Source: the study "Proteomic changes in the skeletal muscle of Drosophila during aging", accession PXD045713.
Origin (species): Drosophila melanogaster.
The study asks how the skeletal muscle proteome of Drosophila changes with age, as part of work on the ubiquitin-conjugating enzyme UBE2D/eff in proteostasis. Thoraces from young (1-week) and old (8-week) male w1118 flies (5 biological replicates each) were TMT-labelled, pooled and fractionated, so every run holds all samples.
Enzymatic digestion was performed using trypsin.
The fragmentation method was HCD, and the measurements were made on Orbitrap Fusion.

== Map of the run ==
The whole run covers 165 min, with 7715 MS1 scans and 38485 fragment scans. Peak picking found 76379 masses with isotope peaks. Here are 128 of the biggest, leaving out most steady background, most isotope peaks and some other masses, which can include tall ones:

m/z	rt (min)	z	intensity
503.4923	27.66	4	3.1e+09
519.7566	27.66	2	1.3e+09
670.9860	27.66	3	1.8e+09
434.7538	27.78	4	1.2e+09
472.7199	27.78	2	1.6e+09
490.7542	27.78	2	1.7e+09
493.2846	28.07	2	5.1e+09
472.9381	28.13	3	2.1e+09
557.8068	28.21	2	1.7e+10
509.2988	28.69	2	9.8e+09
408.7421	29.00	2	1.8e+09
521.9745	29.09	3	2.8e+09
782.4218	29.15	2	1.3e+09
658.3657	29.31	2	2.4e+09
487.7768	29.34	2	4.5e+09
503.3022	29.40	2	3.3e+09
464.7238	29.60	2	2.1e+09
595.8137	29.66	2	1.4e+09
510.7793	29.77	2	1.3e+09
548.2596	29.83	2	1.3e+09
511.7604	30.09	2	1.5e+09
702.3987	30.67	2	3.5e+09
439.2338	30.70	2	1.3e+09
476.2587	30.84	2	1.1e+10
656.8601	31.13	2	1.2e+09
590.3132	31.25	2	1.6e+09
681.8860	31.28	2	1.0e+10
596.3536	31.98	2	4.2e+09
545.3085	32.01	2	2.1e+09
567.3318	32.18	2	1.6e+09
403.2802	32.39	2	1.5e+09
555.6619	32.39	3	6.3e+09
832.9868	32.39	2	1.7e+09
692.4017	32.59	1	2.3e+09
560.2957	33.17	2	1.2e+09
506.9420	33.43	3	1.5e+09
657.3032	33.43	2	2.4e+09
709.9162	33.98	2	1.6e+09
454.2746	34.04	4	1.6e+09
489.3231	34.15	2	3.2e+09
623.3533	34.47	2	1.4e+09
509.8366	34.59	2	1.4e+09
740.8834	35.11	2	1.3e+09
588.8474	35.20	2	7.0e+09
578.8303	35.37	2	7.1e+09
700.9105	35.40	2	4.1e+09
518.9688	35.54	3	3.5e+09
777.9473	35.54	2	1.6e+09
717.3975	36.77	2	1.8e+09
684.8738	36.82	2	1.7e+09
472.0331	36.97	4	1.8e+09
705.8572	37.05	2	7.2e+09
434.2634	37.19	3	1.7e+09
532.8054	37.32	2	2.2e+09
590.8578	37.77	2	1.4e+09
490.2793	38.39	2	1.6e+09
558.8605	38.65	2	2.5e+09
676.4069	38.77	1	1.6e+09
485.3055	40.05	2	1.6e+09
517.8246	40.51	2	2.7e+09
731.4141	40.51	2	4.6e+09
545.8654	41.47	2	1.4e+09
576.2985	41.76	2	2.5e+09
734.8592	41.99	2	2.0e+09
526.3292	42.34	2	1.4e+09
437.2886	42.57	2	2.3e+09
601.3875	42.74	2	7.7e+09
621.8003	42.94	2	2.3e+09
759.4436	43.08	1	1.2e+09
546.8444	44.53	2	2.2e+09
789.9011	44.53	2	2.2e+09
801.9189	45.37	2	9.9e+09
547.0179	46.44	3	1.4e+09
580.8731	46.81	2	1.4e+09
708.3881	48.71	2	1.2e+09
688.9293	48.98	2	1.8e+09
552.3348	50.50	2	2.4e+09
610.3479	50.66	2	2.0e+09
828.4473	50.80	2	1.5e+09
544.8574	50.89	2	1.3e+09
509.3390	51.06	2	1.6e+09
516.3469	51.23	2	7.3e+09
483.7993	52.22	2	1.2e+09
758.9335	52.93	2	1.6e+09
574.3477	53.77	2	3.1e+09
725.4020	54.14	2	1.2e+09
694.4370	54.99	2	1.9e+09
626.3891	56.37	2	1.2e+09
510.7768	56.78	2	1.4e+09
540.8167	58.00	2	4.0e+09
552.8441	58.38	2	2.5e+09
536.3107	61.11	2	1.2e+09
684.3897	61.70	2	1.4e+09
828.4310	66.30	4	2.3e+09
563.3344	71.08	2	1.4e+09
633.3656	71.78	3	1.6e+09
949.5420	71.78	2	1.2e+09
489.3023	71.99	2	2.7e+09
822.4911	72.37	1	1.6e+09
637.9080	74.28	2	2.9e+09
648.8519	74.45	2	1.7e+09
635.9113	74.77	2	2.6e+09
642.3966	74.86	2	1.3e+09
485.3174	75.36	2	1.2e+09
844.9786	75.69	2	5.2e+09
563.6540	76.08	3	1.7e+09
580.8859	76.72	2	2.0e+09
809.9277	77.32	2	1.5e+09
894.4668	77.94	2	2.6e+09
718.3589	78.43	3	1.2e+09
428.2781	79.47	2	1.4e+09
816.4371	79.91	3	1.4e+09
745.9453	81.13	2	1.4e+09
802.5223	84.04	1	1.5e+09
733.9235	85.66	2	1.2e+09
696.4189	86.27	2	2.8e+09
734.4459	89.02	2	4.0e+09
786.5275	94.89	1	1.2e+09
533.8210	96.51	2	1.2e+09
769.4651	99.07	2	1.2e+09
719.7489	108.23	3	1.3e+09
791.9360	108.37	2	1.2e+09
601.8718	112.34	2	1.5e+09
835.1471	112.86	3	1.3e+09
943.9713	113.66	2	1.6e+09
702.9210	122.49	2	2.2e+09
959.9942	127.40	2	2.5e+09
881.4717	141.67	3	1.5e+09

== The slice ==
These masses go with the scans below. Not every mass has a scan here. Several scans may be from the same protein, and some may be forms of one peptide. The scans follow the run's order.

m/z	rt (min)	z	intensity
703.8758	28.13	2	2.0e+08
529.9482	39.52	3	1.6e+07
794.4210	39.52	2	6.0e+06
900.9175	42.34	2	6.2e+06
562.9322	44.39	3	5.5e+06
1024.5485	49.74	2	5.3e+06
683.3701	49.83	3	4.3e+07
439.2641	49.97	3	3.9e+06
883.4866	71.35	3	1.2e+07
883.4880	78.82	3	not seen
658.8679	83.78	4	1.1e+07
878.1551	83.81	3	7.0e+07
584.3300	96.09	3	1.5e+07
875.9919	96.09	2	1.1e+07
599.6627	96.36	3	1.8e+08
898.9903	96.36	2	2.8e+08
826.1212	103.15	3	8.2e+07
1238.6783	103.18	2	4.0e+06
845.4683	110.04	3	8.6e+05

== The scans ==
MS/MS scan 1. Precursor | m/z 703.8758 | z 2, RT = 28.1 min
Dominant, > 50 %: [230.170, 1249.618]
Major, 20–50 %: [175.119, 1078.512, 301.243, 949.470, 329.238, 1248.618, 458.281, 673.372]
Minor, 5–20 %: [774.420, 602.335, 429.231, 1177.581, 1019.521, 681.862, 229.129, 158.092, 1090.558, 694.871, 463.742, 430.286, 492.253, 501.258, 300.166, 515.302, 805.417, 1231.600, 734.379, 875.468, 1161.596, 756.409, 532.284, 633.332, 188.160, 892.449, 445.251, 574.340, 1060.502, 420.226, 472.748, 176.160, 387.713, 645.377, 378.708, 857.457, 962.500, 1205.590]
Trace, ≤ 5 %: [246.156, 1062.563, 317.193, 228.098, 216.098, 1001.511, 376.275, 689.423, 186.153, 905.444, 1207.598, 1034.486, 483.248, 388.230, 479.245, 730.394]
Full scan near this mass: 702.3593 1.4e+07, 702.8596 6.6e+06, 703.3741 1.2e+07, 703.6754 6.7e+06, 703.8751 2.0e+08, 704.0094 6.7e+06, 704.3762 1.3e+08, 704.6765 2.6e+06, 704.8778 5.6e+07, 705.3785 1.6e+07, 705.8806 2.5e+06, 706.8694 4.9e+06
Assigned peaks: y1 (175.119), y2 (246.156), y3 (317.193), y4 (388.230), y5 (445.251), y6 (532.284), y7 (633.332), y8 (734.379), y9 (805.417), y10 (892.449), y11 (949.470), y12 (1078.512), b1 (329.238), b2 (458.281), b3 (515.302), b4 (602.335), b5 (673.372), b6 (774.420), b7 (875.468), b8 (962.500), b9 (1019.521), b10 (1090.558), b11 (1161.596), y1-NH3 (158.092), y2-NH3 (229.129), y3-NH3 (300.166), y12-H2O (1060.502), b6-H2O (756.409), b7-H2O (857.457), b9-H2O (1001.511), a1 (301.243), a2 (430.286), a4 (574.340), a5 (645.377), a10 (1062.563), p-H2O^2 (694.871), internal GSA (216.098), whole tag (230.170)
Sequence: (tmt)-VEGSATTSGAAAR
Confidence in the match: secure

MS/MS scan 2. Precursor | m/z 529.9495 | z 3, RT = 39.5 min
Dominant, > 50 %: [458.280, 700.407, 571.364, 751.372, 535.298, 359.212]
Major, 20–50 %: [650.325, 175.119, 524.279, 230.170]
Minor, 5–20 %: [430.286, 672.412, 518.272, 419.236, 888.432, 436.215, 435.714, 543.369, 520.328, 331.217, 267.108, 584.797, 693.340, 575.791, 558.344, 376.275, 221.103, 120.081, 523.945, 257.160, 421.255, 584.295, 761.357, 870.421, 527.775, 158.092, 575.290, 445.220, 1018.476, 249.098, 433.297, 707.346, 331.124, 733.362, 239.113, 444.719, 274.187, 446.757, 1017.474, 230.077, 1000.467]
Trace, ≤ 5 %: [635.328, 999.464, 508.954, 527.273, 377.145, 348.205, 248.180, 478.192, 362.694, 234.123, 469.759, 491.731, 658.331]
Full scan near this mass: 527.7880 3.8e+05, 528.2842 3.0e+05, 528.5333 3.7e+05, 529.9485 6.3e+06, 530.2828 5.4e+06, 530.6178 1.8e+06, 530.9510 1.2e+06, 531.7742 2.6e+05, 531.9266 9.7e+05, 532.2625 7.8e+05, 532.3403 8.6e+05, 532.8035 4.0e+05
Assigned peaks: y1 (175.119), y2 (274.187), y3 (421.255), y4 (535.298), y5 (650.325), y6 (751.372), y7 (888.432), y7^2 (444.719), y8 (1017.474), b1 (359.212), b2 (458.280), b3 (571.364), b4 (700.407), b5^2 (419.236), b6^2 (469.759), b7^2 (527.273), b8^2 (584.295), y1-NH3 (158.092), y2-NH3 (257.160), y4-NH3 (518.272), y6-H2O (733.362), y7-H2O (870.421), y7-H2O^2 (435.714), y8-H2O (999.464), b8-H2O^2 (575.290), a1 (331.217), a2 (430.286), a3 (543.369), a4 (672.412), p-H2O^3 (523.945), internal HT-H2O (221.103), internal DN (230.077), internal HT (239.113), internal EH-H2O (249.098), internal EH (267.108), internal TDN (331.124), internal DNF (377.145), internal TDNF (478.192), Imm-F (120.081), whole tag (230.170), b8-H2O^2 isotope (575.791), b8^2 isotope (584.797), y8-H2O isotope (1000.467), y8 isotope (1018.476)
Sequence: (tmt)-EVIEHTDNFVR
Confidence in the match: secure

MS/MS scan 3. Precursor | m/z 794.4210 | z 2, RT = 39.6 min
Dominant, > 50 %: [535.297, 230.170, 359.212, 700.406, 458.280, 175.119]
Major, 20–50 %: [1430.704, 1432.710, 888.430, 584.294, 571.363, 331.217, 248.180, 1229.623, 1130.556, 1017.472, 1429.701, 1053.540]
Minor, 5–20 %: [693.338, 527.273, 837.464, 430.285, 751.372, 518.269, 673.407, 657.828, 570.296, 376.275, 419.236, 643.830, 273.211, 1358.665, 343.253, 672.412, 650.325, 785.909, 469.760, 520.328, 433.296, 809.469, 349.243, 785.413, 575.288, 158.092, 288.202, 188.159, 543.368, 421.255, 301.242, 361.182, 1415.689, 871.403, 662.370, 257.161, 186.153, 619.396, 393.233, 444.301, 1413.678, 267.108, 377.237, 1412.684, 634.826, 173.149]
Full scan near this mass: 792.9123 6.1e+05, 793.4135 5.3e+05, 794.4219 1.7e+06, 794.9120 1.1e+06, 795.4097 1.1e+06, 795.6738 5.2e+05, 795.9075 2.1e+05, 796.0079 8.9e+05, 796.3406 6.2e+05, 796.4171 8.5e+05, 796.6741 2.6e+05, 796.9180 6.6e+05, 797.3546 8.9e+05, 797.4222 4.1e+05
The same neutral mass as scan 2, at another charge and at about the same time. Recurring here: scan 2's b8^2, y1, y3, y4, y5, y6, y7 and y8.
Assigned peaks: y1 (175.119), y3 (421.255), y4 (535.297), y5 (650.325), y6 (751.372), y7 (888.430), y8 (1017.472), y9 (1130.556), y10 (1229.623), b1 (359.212), b2 (458.280), b3 (571.363), b4 (700.406), b5 (837.464), b5^2 (419.236), b6^2 (469.760), b7 (1053.540), b7^2 (527.273), b8^2 (584.294), b9^2 (657.828), y1-NH3 (158.092), y2-NH3 (257.161), y4-NH3 (518.269), y7-NH3 (871.403), b8-H2O^2 (575.288), a1 (331.217), a2 (430.285), a3 (543.368), a4 (672.412), a5 (809.469), p-H2O^2 (785.413), p-NH3^2 (785.909), internal EH (267.108), whole tag (230.170)
Sequence: (tmt)-EVIEHTDNFVR
Confidence in the match: secure

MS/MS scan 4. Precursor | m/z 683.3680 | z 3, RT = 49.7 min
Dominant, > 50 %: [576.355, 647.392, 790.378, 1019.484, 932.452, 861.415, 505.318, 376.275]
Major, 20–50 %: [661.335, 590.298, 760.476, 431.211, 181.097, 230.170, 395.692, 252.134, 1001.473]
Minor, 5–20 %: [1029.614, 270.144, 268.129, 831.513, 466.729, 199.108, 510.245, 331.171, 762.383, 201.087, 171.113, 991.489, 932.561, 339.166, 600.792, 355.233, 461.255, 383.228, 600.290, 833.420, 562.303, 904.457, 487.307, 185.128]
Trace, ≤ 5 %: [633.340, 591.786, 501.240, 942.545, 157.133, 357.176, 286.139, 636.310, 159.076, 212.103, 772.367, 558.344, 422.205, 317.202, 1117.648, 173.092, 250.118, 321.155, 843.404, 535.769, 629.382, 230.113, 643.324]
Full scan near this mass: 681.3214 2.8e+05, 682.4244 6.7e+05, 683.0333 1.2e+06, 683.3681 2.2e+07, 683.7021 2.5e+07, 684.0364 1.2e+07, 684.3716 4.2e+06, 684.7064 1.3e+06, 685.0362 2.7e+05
Assigned peaks: y1 (376.275), y2 (505.318), y3 (576.355), y4 (647.392), y5 (760.476), y6 (831.513), y7 (932.561), y8 (1029.614), b1 (317.202), b3 (461.255), b4 (590.298), b5 (661.335), b6 (790.378), b7 (861.415), b8 (932.452), b9 (1019.484), y2-H2O (487.307), y3-H2O (558.344), y4-H2O (629.382), b5-H2O (643.324), b6-H2O (772.367), b7-H2O (843.404), b9-H2O (1001.473), a4 (562.303), a5 (633.340), a6 (762.383), a7 (833.420), a8 (904.457), a9 (991.489), internal AL-CO (157.133), internal AS (159.076), internal PT-CO (171.113), internal TA (173.092), internal PT-H2O (181.097), internal AL (185.128), internal PT (199.108), internal EA (201.087), internal AAS-H2O (212.103), internal AAS (230.113), internal PTA-H2O (252.134), internal SPT-H2O (268.129), internal PTA (270.144), internal SPT (286.139), internal ASPT (357.176), internal PTAL (383.228), whole tag (230.170)
Sequence: (tmt)-SGSEAEAASPTALAAEK(tmt)
Confidence in the match: secure

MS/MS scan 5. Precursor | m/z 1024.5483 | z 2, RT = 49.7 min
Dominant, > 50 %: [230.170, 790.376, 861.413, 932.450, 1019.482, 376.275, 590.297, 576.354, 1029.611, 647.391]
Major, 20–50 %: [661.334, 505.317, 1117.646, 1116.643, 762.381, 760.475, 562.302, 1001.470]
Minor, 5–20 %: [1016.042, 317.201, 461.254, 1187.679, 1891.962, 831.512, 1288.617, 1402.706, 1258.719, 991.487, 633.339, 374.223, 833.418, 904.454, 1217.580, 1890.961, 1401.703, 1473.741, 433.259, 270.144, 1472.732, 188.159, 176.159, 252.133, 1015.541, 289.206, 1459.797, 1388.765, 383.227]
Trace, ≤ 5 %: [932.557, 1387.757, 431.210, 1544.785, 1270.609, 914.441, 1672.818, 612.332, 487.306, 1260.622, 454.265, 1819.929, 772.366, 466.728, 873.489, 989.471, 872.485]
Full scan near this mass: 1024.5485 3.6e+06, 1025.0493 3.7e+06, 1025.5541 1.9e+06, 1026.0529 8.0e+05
Same neutral mass as scan 4, in a different charge state and at about the same time. The peaks in common include scan 4's y1, y2, y3, y4, y5, y6, y7 and y8.
Assigned peaks: y1 (376.275), y2 (505.317), y3 (576.354), y4 (647.391), y5 (760.475), y6 (831.512), y7 (932.557), y8 (1029.611), y9 (1116.643), y10 (1187.679), y11 (1258.719), y12 (1387.757), b1 (317.201), b2 (374.223), b3 (461.254), b4 (590.297), b5 (661.334), b6 (790.376), b7 (861.413), b8 (932.450), b9 (1019.482), b11 (1217.580), b12 (1288.617), b13 (1401.703), b14 (1472.732), b16 (1672.818), y2-H2O (487.306), b6-H2O (772.366), b8-H2O (914.441), b9-H2O (1001.470), b12-H2O (1270.609), a1 (289.206), a3 (433.259), a4 (562.302), a5 (633.339), a6 (762.381), a7 (833.418), a8 (904.454), a9 (991.487), a12 (1260.622), p-H2O^2 (1015.541), p-NH3^2 (1016.042), internal PTA-H2O (252.133), internal PTA (270.144), internal PTAL (383.227), internal PTALA (454.265), whole tag (230.170), y9 isotope (1117.646), y12 isotope (1388.765), b13 isotope (1402.706), b14 isotope (1473.741)
Sequence: (tmt)-SGSEAEAASPTALAAEK(tmt)
Confidence in the match: secure

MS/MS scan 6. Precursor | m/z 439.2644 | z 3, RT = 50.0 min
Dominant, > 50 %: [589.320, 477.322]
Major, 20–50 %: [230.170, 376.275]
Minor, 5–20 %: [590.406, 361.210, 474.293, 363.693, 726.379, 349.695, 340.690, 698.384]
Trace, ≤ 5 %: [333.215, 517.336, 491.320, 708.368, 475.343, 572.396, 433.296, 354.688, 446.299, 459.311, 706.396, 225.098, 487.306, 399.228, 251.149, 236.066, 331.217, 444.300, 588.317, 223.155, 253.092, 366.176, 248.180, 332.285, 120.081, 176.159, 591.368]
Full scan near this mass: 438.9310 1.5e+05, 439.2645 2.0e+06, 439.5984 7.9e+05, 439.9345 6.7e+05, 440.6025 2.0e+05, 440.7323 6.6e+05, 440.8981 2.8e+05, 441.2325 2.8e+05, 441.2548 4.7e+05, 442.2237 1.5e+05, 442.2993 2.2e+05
Assigned peaks: y1 (376.275), y2 (477.322), y3 (590.406), b1 (361.210), b2 (474.293), b3 (589.320), b4 (726.379), b4^2 (363.693), y2-H2O (459.311), y3-H2O (572.396), b4-H2O (708.368), b4-H2O^2 (354.688), a1 (333.215), a2 (446.299), a4 (698.384), internal HL-CO (223.155), internal DH-CO (225.098), internal HL (251.149), internal DH (253.092), internal LDH (366.176), whole tag (230.170)
Sequence: (tmt)-MLDHLTK(tmt)
Confidence in the match: secure

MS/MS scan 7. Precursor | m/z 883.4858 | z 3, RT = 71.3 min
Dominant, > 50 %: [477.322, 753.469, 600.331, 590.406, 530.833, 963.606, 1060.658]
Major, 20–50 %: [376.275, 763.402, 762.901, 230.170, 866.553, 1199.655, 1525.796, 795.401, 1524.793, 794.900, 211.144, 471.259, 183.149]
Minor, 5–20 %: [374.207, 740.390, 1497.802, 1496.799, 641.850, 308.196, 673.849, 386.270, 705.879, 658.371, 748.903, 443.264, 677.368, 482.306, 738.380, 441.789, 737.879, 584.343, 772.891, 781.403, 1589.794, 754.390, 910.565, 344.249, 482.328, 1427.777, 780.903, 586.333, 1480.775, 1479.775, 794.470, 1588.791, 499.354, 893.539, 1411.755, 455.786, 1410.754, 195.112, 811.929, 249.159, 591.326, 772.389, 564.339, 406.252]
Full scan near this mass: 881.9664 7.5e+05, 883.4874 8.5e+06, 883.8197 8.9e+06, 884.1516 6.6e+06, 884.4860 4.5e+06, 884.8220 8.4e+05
Assigned peaks: y1 (376.275), y2 (477.322), y3 (590.406), y4 (753.469), y5 (866.553), y6 (963.606), y6^2 (482.306), y7 (1060.658), y7^2 (530.833), b1 (386.270), b2 (499.354), b5^2 (406.252), b6 (910.565), b6^2 (455.786), b9 (1199.655), b9^2 (600.331), b10^2 (673.849), b12^2 (737.879), b13 (1588.791), b13^2 (794.900), b2-NH3 (482.328), b5-NH3 (794.470), b6-NH3 (893.539), b9-H2O^2 (591.326), b12-CH4SO (1410.754), b13-CH4SO (1524.793), internal LP-CO (183.149), internal PP (195.112), internal LP (211.144), internal PPL (308.196), internal PLY (374.207), internal PPLY (471.259), internal PPLYI (584.343), whole tag (230.170), b12^2 isotope (738.380), b13^2 isotope (795.401), b12-CH4SO isotope (1411.755), b13-CH4SO isotope (1525.796), b13 isotope (1589.794)
Sequence: (tmt)-RLPNTVSSDM(ox)AGNPPLYITK(tmt)
Confidence in the match: secure

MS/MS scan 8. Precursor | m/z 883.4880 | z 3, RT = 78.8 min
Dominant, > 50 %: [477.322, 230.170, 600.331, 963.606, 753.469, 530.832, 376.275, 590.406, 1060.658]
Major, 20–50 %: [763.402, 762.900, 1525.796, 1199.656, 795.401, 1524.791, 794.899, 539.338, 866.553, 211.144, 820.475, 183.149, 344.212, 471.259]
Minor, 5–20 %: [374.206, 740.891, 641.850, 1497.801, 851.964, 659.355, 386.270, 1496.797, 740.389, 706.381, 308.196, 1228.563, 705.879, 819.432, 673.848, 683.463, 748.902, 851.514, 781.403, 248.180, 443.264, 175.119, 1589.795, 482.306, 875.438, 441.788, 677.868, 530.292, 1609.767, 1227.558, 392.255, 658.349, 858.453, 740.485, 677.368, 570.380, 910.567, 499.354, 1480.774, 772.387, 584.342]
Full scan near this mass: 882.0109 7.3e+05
The same precursor as scan 7, but 8 min later. The peaks in common include scan 7's y2, y3, y4, y5, y6, y6^2, y7 and y7^2.
Assigned peaks: y1 (376.275), y2 (477.322), y3 (590.406), y4 (753.469), y5 (866.553), y6 (963.606), y6^2 (482.306), y7 (1060.658), y7^2 (530.832), b1 (386.270), b2 (499.354), b6 (910.567), b9 (1199.656), b9^2 (600.331), b10^2 (673.848), b13^2 (794.899), b13-CH4SO (1524.791), internal LP-CO (183.149), internal LP (211.144), internal PPL (308.196), internal PLY (374.206), internal PPLY (471.259), internal PPLYI (584.342), whole tag (230.170), b13^2 isotope (795.401), b13-CH4SO isotope (1525.796)
Sequence: (tmt)-RLPNTVSSDM(ox)AGNPPLYITK(tmt)
Confidence in the match: secure

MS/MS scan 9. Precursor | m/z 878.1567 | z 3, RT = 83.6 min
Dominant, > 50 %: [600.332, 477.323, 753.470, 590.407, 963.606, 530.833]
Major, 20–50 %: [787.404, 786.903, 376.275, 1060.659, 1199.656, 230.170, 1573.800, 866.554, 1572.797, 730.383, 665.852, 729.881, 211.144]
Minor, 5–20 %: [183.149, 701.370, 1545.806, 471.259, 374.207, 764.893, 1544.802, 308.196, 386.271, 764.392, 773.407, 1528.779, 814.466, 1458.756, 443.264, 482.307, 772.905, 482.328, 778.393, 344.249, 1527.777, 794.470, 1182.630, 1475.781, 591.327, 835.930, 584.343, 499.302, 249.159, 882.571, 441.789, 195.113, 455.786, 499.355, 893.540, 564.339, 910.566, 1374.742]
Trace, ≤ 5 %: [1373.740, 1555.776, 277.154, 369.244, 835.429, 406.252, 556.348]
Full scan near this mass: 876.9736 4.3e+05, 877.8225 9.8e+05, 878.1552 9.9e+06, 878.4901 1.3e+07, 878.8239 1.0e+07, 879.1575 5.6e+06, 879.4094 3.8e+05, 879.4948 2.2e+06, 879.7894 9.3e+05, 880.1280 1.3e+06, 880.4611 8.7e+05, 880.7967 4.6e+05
Compared with scan 7, the neutral mass is about 15.99 Da lighter. The peaks in common include scan 7's y2, y3, y4, y5, y6, y6^2, y7 and y7^2. Shifted by that mass, divided by the ion's charge: that scan's b10^2 to 665.852, b12^2 to 729.881, b13 to 1572.797, b13^2 to 786.903.
Assigned peaks: y1 (376.275), y2 (477.323), y3 (590.407), y4 (753.470), y5 (866.554), y6 (963.606), y6^2 (482.307), y7 (1060.659), y7^2 (530.833), b1 (386.271), b2 (499.355), b5^2 (406.252), b6 (910.566), b6^2 (455.786), b7^2 (499.302), b9 (1199.656), b9^2 (600.332), b10^2 (665.852), b11^2 (701.370), b12 (1458.756), b12^2 (729.881), b13 (1572.797), b13^2 (786.903), b14^2 (835.429), b2-NH3 (482.328), b5-NH3 (794.470), b6-NH3 (893.540), b9-NH3 (1182.630), b9-H2O^2 (591.327), b13-NH3 (1555.776), b13-NH3^2 (778.393), a6 (882.571), a13 (1544.802), internal LP-CO (183.149), internal PP (195.113), internal LP (211.144), internal LY-CO (249.159), internal LY (277.154), internal PPL (308.196), internal PLY (374.207), internal PPLY (471.259), internal PPLYI (584.343), whole tag (230.170), b12^2 isotope (730.383), b13^2 isotope (787.404), b14^2 isotope (835.930), a13 isotope (1545.806), b13 isotope (1573.800)
Sequence: (tmt)-RLPNTVSSDMAGNPPLYITK(tmt)
Confidence in the match: secure

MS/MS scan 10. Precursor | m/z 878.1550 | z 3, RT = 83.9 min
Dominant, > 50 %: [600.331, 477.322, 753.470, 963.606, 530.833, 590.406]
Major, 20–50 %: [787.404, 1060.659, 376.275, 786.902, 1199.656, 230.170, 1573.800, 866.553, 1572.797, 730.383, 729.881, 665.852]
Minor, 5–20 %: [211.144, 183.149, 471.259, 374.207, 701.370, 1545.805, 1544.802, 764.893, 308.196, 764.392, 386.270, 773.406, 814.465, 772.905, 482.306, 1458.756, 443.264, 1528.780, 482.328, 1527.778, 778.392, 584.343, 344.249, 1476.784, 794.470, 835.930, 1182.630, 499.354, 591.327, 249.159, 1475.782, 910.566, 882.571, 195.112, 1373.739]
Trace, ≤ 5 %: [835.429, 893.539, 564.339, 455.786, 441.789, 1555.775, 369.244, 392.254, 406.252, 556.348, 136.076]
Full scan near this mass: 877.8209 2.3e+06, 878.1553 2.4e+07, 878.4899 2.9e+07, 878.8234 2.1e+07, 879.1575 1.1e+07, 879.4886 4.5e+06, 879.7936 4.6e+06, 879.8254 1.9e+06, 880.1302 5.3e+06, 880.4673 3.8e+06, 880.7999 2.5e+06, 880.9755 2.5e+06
The same precursor as scan 9 and at about the same time. Shared peaks include that scan's y2, y3, y4, y5, y6, y6^2, y7 and y7^2.
Assigned peaks: y1 (376.275), y2 (477.322), y3 (590.406), y4 (753.470), y5 (866.553), y6 (963.606), y6^2 (482.306), y7 (1060.659), y7^2 (530.833), b1 (386.270), b2 (499.354), b5^2 (406.252), b6 (910.566), b6^2 (455.786), b9 (1199.656), b9^2 (600.331), b10^2 (665.852), b11^2 (701.370), b12 (1458.756), b12^2 (729.881), b13 (1572.797), b13^2 (786.902), b14^2 (835.429), b2-NH3 (482.328), b5-NH3 (794.470), b6-NH3 (893.539), b9-NH3 (1182.630), b9-H2O^2 (591.327), b13-NH3 (1555.775), b13-NH3^2 (778.392), a6 (882.571), a13 (1544.802), internal LP-CO (183.149), internal PP (195.112), internal LP (211.144), internal PPL (308.196), internal PLY (374.207), internal PPLY (471.259), internal PPLYI (584.343), Imm-Y (136.076), whole tag (230.170), b12^2 isotope (730.383), b13^2 isotope (787.404), b14^2 isotope (835.930), a13 isotope (1545.805), b13 isotope (1573.800)
Sequence: (tmt)-RLPNTVSSDMAGNPPLYITK(tmt)
Confidence in the match: secure

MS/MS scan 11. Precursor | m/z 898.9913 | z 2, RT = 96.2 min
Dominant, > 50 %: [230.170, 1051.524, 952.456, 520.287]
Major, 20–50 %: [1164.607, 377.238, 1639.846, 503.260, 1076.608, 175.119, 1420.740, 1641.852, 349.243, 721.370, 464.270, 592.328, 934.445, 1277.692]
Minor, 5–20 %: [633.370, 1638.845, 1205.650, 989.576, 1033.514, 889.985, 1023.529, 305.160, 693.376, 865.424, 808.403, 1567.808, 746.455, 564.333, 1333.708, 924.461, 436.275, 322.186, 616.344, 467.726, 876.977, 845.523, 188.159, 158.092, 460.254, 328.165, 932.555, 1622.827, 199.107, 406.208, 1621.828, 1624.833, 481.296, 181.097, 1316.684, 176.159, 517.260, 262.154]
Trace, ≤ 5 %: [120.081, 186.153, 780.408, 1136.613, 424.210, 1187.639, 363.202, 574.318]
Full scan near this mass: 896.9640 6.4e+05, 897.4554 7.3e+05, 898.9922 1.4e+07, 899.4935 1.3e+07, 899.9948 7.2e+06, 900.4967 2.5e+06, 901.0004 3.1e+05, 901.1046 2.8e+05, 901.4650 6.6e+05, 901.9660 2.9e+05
Assigned peaks: y1 (175.119), y2 (322.186), y4 (520.287), y5 (633.370), y6 (746.455), y7 (845.523), y8 (932.555), y9 (989.576), y10 (1076.608), y11 (1205.650), y12 (1333.708), y13 (1420.740), b1 (377.238), b2 (464.270), b3 (592.328), b4 (721.370), b5 (808.403), b6 (865.424), b7 (952.456), b8 (1051.524), b9 (1164.607), b10 (1277.692), y1-NH3 (158.092), y2-NH3 (305.160), y3-NH3 (406.208), y4-NH3 (503.260), y5-NH3 (616.344), y11-H2O (1187.639), y12-NH3 (1316.684), b3-H2O (574.318), b7-H2O (934.445), b8-H2O (1033.514), a1 (349.243), a2 (436.275), a3 (564.333), a4 (693.376), a5 (780.408), a7 (924.461), a8 (1023.529), a9 (1136.613), p-H2O^2 (889.985), internal PT-H2O (181.097), internal PT (199.107), Imm-F (120.081), whole tag (230.170)
Sequence: (tmt)-FSQESGSVILPTFR
Confidence in the match: secure

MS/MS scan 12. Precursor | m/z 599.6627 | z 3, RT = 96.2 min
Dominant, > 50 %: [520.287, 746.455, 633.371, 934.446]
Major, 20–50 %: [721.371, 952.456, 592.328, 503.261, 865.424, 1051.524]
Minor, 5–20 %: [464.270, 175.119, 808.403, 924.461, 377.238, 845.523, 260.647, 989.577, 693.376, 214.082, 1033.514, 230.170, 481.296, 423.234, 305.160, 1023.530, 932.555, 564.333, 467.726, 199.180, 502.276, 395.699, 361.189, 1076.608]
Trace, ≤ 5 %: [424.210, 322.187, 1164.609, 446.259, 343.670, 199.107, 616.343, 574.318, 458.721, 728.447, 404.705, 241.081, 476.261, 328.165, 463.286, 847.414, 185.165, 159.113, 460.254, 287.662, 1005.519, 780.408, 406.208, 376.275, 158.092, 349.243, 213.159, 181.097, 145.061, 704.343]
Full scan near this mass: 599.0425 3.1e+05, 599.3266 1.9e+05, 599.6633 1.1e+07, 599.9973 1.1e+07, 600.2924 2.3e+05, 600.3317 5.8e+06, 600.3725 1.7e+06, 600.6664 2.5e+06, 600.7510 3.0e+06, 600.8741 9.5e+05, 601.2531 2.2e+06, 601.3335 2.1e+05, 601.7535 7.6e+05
Same neutral mass as scan 11, in a different charge state and at about the same time. The peaks in common include scan 11's y2, y4, y5, y6, y7, y8, y9 and y10.
Assigned peaks: y1 (175.119), y2 (322.187), y3 (423.234), y4 (520.287), y4^2 (260.647), y5 (633.371), y6 (746.455), y7 (845.523), y8 (932.555), y9 (989.577), y10 (1076.608), b1 (377.238), b2 (464.270), b3 (592.328), b4 (721.371), b5 (808.403), b6 (865.424), b7 (952.456), b8 (1051.524), b9 (1164.609), y1-NH3 (158.092), y2-NH3 (305.160), y3-NH3 (406.208), y4-H2O (502.276), y4-NH3 (503.261), y5-NH3 (616.343), y6-H2O (728.447), b2-H2O (446.259), b3-H2O (574.318), b4-NH3 (704.343), b6-H2O (847.414), b7-H2O (934.446), b8-H2O (1033.514), a1 (349.243), a3 (564.333), a4 (693.376), a5 (780.408), a7 (924.461), a8 (1023.530), internal SG (145.061), internal PT-H2O (181.097), internal VI-CO (185.165), internal PT (199.107), internal VI (213.159), whole tag (230.170)
Sequence: (tmt)-FSQESGSVILPTFR
Confidence in the match: secure

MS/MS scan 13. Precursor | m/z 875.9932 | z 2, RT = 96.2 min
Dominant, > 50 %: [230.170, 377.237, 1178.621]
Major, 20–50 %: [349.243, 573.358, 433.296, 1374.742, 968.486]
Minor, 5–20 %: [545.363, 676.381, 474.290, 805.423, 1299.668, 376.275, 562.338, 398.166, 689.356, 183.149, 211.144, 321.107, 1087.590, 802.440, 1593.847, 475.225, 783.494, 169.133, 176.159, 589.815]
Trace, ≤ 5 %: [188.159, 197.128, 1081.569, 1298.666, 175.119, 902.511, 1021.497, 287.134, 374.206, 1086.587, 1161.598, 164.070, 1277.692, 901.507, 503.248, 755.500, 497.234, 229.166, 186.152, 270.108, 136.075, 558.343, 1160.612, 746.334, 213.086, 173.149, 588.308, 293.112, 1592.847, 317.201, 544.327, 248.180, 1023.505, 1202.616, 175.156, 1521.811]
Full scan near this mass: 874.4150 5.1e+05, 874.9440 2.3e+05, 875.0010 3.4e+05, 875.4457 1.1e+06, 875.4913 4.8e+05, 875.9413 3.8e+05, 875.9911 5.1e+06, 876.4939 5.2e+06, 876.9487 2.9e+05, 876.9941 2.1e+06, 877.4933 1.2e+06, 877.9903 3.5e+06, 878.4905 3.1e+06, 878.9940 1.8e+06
Assigned peaks: y1 (376.275), y2 (433.296), y3 (562.338), y4 (676.381), y5 (805.423), y6 (968.486), y7 (1081.569), y8 (1178.621), y8^2 (589.815), y9 (1277.692), y10 (1374.742), b1 (377.237), b2 (474.290), b3 (573.358), b5 (783.494), y3-H2O (544.327), y8-H2O (1160.612), y8-NH3 (1161.598), a1 (349.243), a3 (545.363), a5 (755.500), internal PV-CO (169.133), internal PL-CO (183.149), internal PV (197.128), internal PL (211.144), internal YE (293.112), internal PLY (374.206), internal PLYE (503.248), internal PLYENE (746.334), Imm-Y (136.075), whole tag (230.170)
Sequence: (tmt)-FPVPLYENEGK(tmt)
Confidence in the match: secure

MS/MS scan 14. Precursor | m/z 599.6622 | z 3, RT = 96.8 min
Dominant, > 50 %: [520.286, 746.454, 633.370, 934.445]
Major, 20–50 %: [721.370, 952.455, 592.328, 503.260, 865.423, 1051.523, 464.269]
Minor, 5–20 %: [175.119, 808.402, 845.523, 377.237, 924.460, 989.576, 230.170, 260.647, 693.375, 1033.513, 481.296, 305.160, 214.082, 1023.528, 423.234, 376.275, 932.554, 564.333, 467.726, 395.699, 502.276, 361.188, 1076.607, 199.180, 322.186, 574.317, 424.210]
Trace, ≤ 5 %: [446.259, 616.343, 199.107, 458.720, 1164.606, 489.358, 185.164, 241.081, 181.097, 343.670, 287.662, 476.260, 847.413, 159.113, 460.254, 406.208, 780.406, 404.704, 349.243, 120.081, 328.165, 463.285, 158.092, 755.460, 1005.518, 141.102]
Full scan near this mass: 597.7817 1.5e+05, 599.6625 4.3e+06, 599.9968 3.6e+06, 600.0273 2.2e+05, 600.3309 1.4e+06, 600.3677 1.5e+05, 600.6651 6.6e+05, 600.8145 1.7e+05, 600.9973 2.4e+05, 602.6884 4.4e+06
The same precursor as scan 12. Shared peaks include that scan's y4, y4^2, y5, y6, y7, y8, y9 and y10.
Assigned peaks: y1 (175.119), y2 (322.186), y3 (423.234), y4 (520.286), y4^2 (260.647), y5 (633.370), y6 (746.454), y7 (845.523), y8 (932.554), y9 (989.576), y10 (1076.607), b1 (377.237), b2 (464.269), b3 (592.328), b4 (721.370), b5 (808.402), b6 (865.423), b7 (952.455), b8 (1051.523), b9 (1164.606), y1-NH3 (158.092), y2-NH3 (305.160), y3-NH3 (406.208), y4-H2O (502.276), y4-NH3 (503.260), y5-NH3 (616.343), b2-H2O (446.259), b3-H2O (574.317), b6-H2O (847.413), b7-H2O (934.445), b8-H2O (1033.513), a1 (349.243), a3 (564.333), a4 (693.375), a5 (780.406), a7 (924.460), a8 (1023.528), internal PT-H2O (181.097), internal PT (199.107), Imm-F (120.081), whole tag (230.170)
Sequence: (tmt)-FSQESGSVILPTFR
Confidence in the match: secure

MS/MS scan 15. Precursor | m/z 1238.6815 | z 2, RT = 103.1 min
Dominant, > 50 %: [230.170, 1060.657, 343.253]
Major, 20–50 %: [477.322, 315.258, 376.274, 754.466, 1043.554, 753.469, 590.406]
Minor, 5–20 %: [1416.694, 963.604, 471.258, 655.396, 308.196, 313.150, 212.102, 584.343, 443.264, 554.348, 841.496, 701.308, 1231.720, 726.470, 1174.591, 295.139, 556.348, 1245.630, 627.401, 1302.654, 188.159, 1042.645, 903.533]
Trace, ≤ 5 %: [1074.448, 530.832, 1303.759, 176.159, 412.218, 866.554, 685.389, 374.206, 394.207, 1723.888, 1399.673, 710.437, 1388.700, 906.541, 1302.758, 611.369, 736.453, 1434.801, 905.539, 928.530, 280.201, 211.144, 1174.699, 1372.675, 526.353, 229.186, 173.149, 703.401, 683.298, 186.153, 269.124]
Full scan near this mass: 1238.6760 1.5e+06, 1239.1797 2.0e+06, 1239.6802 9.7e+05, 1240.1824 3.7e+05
Compared with scan 10, the neutral mass is about 156.09 Da lighter. Shared peaks include scan 10's y1, y2, y3, y4, y5, y6 and y7. Shifted by that mass: that scan's b2 to 343.253 (b1 here), b6 to 754.466 (b5 here), b9 to 1043.554 (b8 here), b12 to 1302.654 (b11 here), b13 to 1416.694 (b12 here).
Assigned peaks: y1 (376.274), y2 (477.322), y3 (590.406), y4 (753.469), y5 (866.554), y6 (963.604), y7 (1060.657), y8 (1174.699), y9 (1231.720), y10 (1302.758), b1 (343.253), b3 (554.348), b4 (655.396), b5 (754.466), b6 (841.496), b7 (928.530), b8 (1043.554), b9 (1174.591), b10 (1245.630), b11 (1302.654), b12 (1416.694), b15 (1723.888), y7-H2O (1042.645), b5-H2O (736.453), b12-NH3 (1399.673), a1 (315.258), a3 (526.353), a4 (627.401), a5 (726.470), a12 (1388.700), internal PL (211.144), internal PN (212.102), internal GNP (269.124), internal PNT-H2O (295.139), internal PPL (308.196), internal PNT (313.150), internal PLY (374.206), internal PNTV (412.218), internal PPLY (471.258), internal PPLYI (584.343), internal PPLYIT (685.389), whole tag (230.170), y10 isotope (1303.759)
Sequence: (tmt)-LPNTVSSDMAGNPPLYITK(tmt)
Confidence in the match: secure

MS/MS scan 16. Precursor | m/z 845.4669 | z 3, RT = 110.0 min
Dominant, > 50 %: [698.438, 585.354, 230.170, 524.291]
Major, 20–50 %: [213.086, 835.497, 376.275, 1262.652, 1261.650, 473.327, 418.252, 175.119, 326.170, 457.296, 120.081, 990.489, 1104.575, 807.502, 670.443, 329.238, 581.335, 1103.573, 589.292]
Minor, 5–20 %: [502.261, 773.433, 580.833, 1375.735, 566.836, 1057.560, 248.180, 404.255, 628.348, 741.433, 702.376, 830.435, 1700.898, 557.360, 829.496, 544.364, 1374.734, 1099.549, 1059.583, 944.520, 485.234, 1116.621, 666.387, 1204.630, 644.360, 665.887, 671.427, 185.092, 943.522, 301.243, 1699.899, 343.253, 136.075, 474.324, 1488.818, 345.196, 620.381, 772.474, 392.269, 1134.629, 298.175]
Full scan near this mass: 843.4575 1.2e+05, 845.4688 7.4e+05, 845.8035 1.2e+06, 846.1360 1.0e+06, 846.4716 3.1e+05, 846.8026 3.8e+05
Assigned peaks: y1 (175.119), y4 (502.261), y5 (589.292), y6 (702.376), y7 (830.435), y8 (943.522), y9 (1057.560), y10 (1204.630), y11 (1261.650), y12 (1374.734), y15 (1699.899), y19^2 (1103.573), b1 (329.238), b2 (457.296), b3 (585.354), b4 (698.438), b5 (835.497), b5^2 (418.252), b7^2 (524.291), b8^2 (580.833), b10^2 (665.887), y4-NH3 (485.234), a1 (301.243), a3 (557.360), a4 (670.443), a5 (807.502), internal SP (185.092), internal PD (213.086), internal LSP (298.175), internal PDL (326.170), Imm-F (120.081), whole tag (230.170), b8^2 isotope (581.335), b10^2 isotope (666.387), y11 isotope (1262.652), y12 isotope (1375.735), y15 isotope (1700.898)
Sequence: (tmt)-VQQLHPDLIGFNLQLSPTER
Confidence in the match: secure

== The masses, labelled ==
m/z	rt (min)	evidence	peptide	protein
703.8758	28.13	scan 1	(tmt)-VEGSATTSGAAAR	UBX domain-containing protein 4 (Q9Y114)
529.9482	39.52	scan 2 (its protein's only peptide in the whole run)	(tmt)-EVIEHTDNFVR	crp (rests on one peptide)
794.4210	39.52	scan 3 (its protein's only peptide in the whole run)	(tmt)-EVIEHTDNFVR	crp (rests on one peptide)
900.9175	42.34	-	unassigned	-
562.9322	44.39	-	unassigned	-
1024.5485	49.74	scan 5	(tmt)-SGSEAEAASPTALAAEK(tmt)	UBX domain-containing protein 4 (Q9Y114)
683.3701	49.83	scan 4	(tmt)-SGSEAEAASPTALAAEK(tmt)	UBX domain-containing protein 4 (Q9Y114)
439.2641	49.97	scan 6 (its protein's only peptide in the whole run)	(tmt)-MLDHLTK(tmt)	Liprin-alpha (rests on one peptide)
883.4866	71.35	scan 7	(tmt)-RLPNTVSSDM(ox)AGNPPLYITK(tmt)	Fas1
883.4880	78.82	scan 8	(tmt)-RLPNTVSSDM(ox)AGNPPLYITK(tmt)	Fas1
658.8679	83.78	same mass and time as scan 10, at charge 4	(tmt)-RLPNTVSSDMAGNPPLYITK(tmt)	Fas1
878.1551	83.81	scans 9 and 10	(tmt)-RLPNTVSSDMAGNPPLYITK(tmt)	Fas1
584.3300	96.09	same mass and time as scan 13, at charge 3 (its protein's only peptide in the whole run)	(tmt)-FPVPLYENEGK(tmt)	rogdi (rests on one peptide)
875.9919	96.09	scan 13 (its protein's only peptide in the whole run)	(tmt)-FPVPLYENEGK(tmt)	rogdi (rests on one peptide)
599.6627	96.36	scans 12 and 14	(tmt)-FSQESGSVILPTFR	Fas1
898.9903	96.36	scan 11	(tmt)-FSQESGSVILPTFR	Fas1
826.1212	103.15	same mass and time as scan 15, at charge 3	(tmt)-LPNTVSSDMAGNPPLYITK(tmt)	Fas1
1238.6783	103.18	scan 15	(tmt)-LPNTVSSDMAGNPPLYITK(tmt)	Fas1
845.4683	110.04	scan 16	(tmt)-VQQLHPDLIGFNLQLSPTER	Vav

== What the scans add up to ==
- Scans 1, 4 and 5: 2 peptides of UBX domain-containing protein 4 (anon-WO0172774.24, Q9Y114). These scans cover residues 211-227 and 234-246 of its 656 residues.
- Scans 7, 8, 9, 10, 11, 12, 14 and 15: 3 peptides of Fasciclin-1 (Fas1, P10674). These scans cover residues 88-107 and 559-572 of its 652 residues.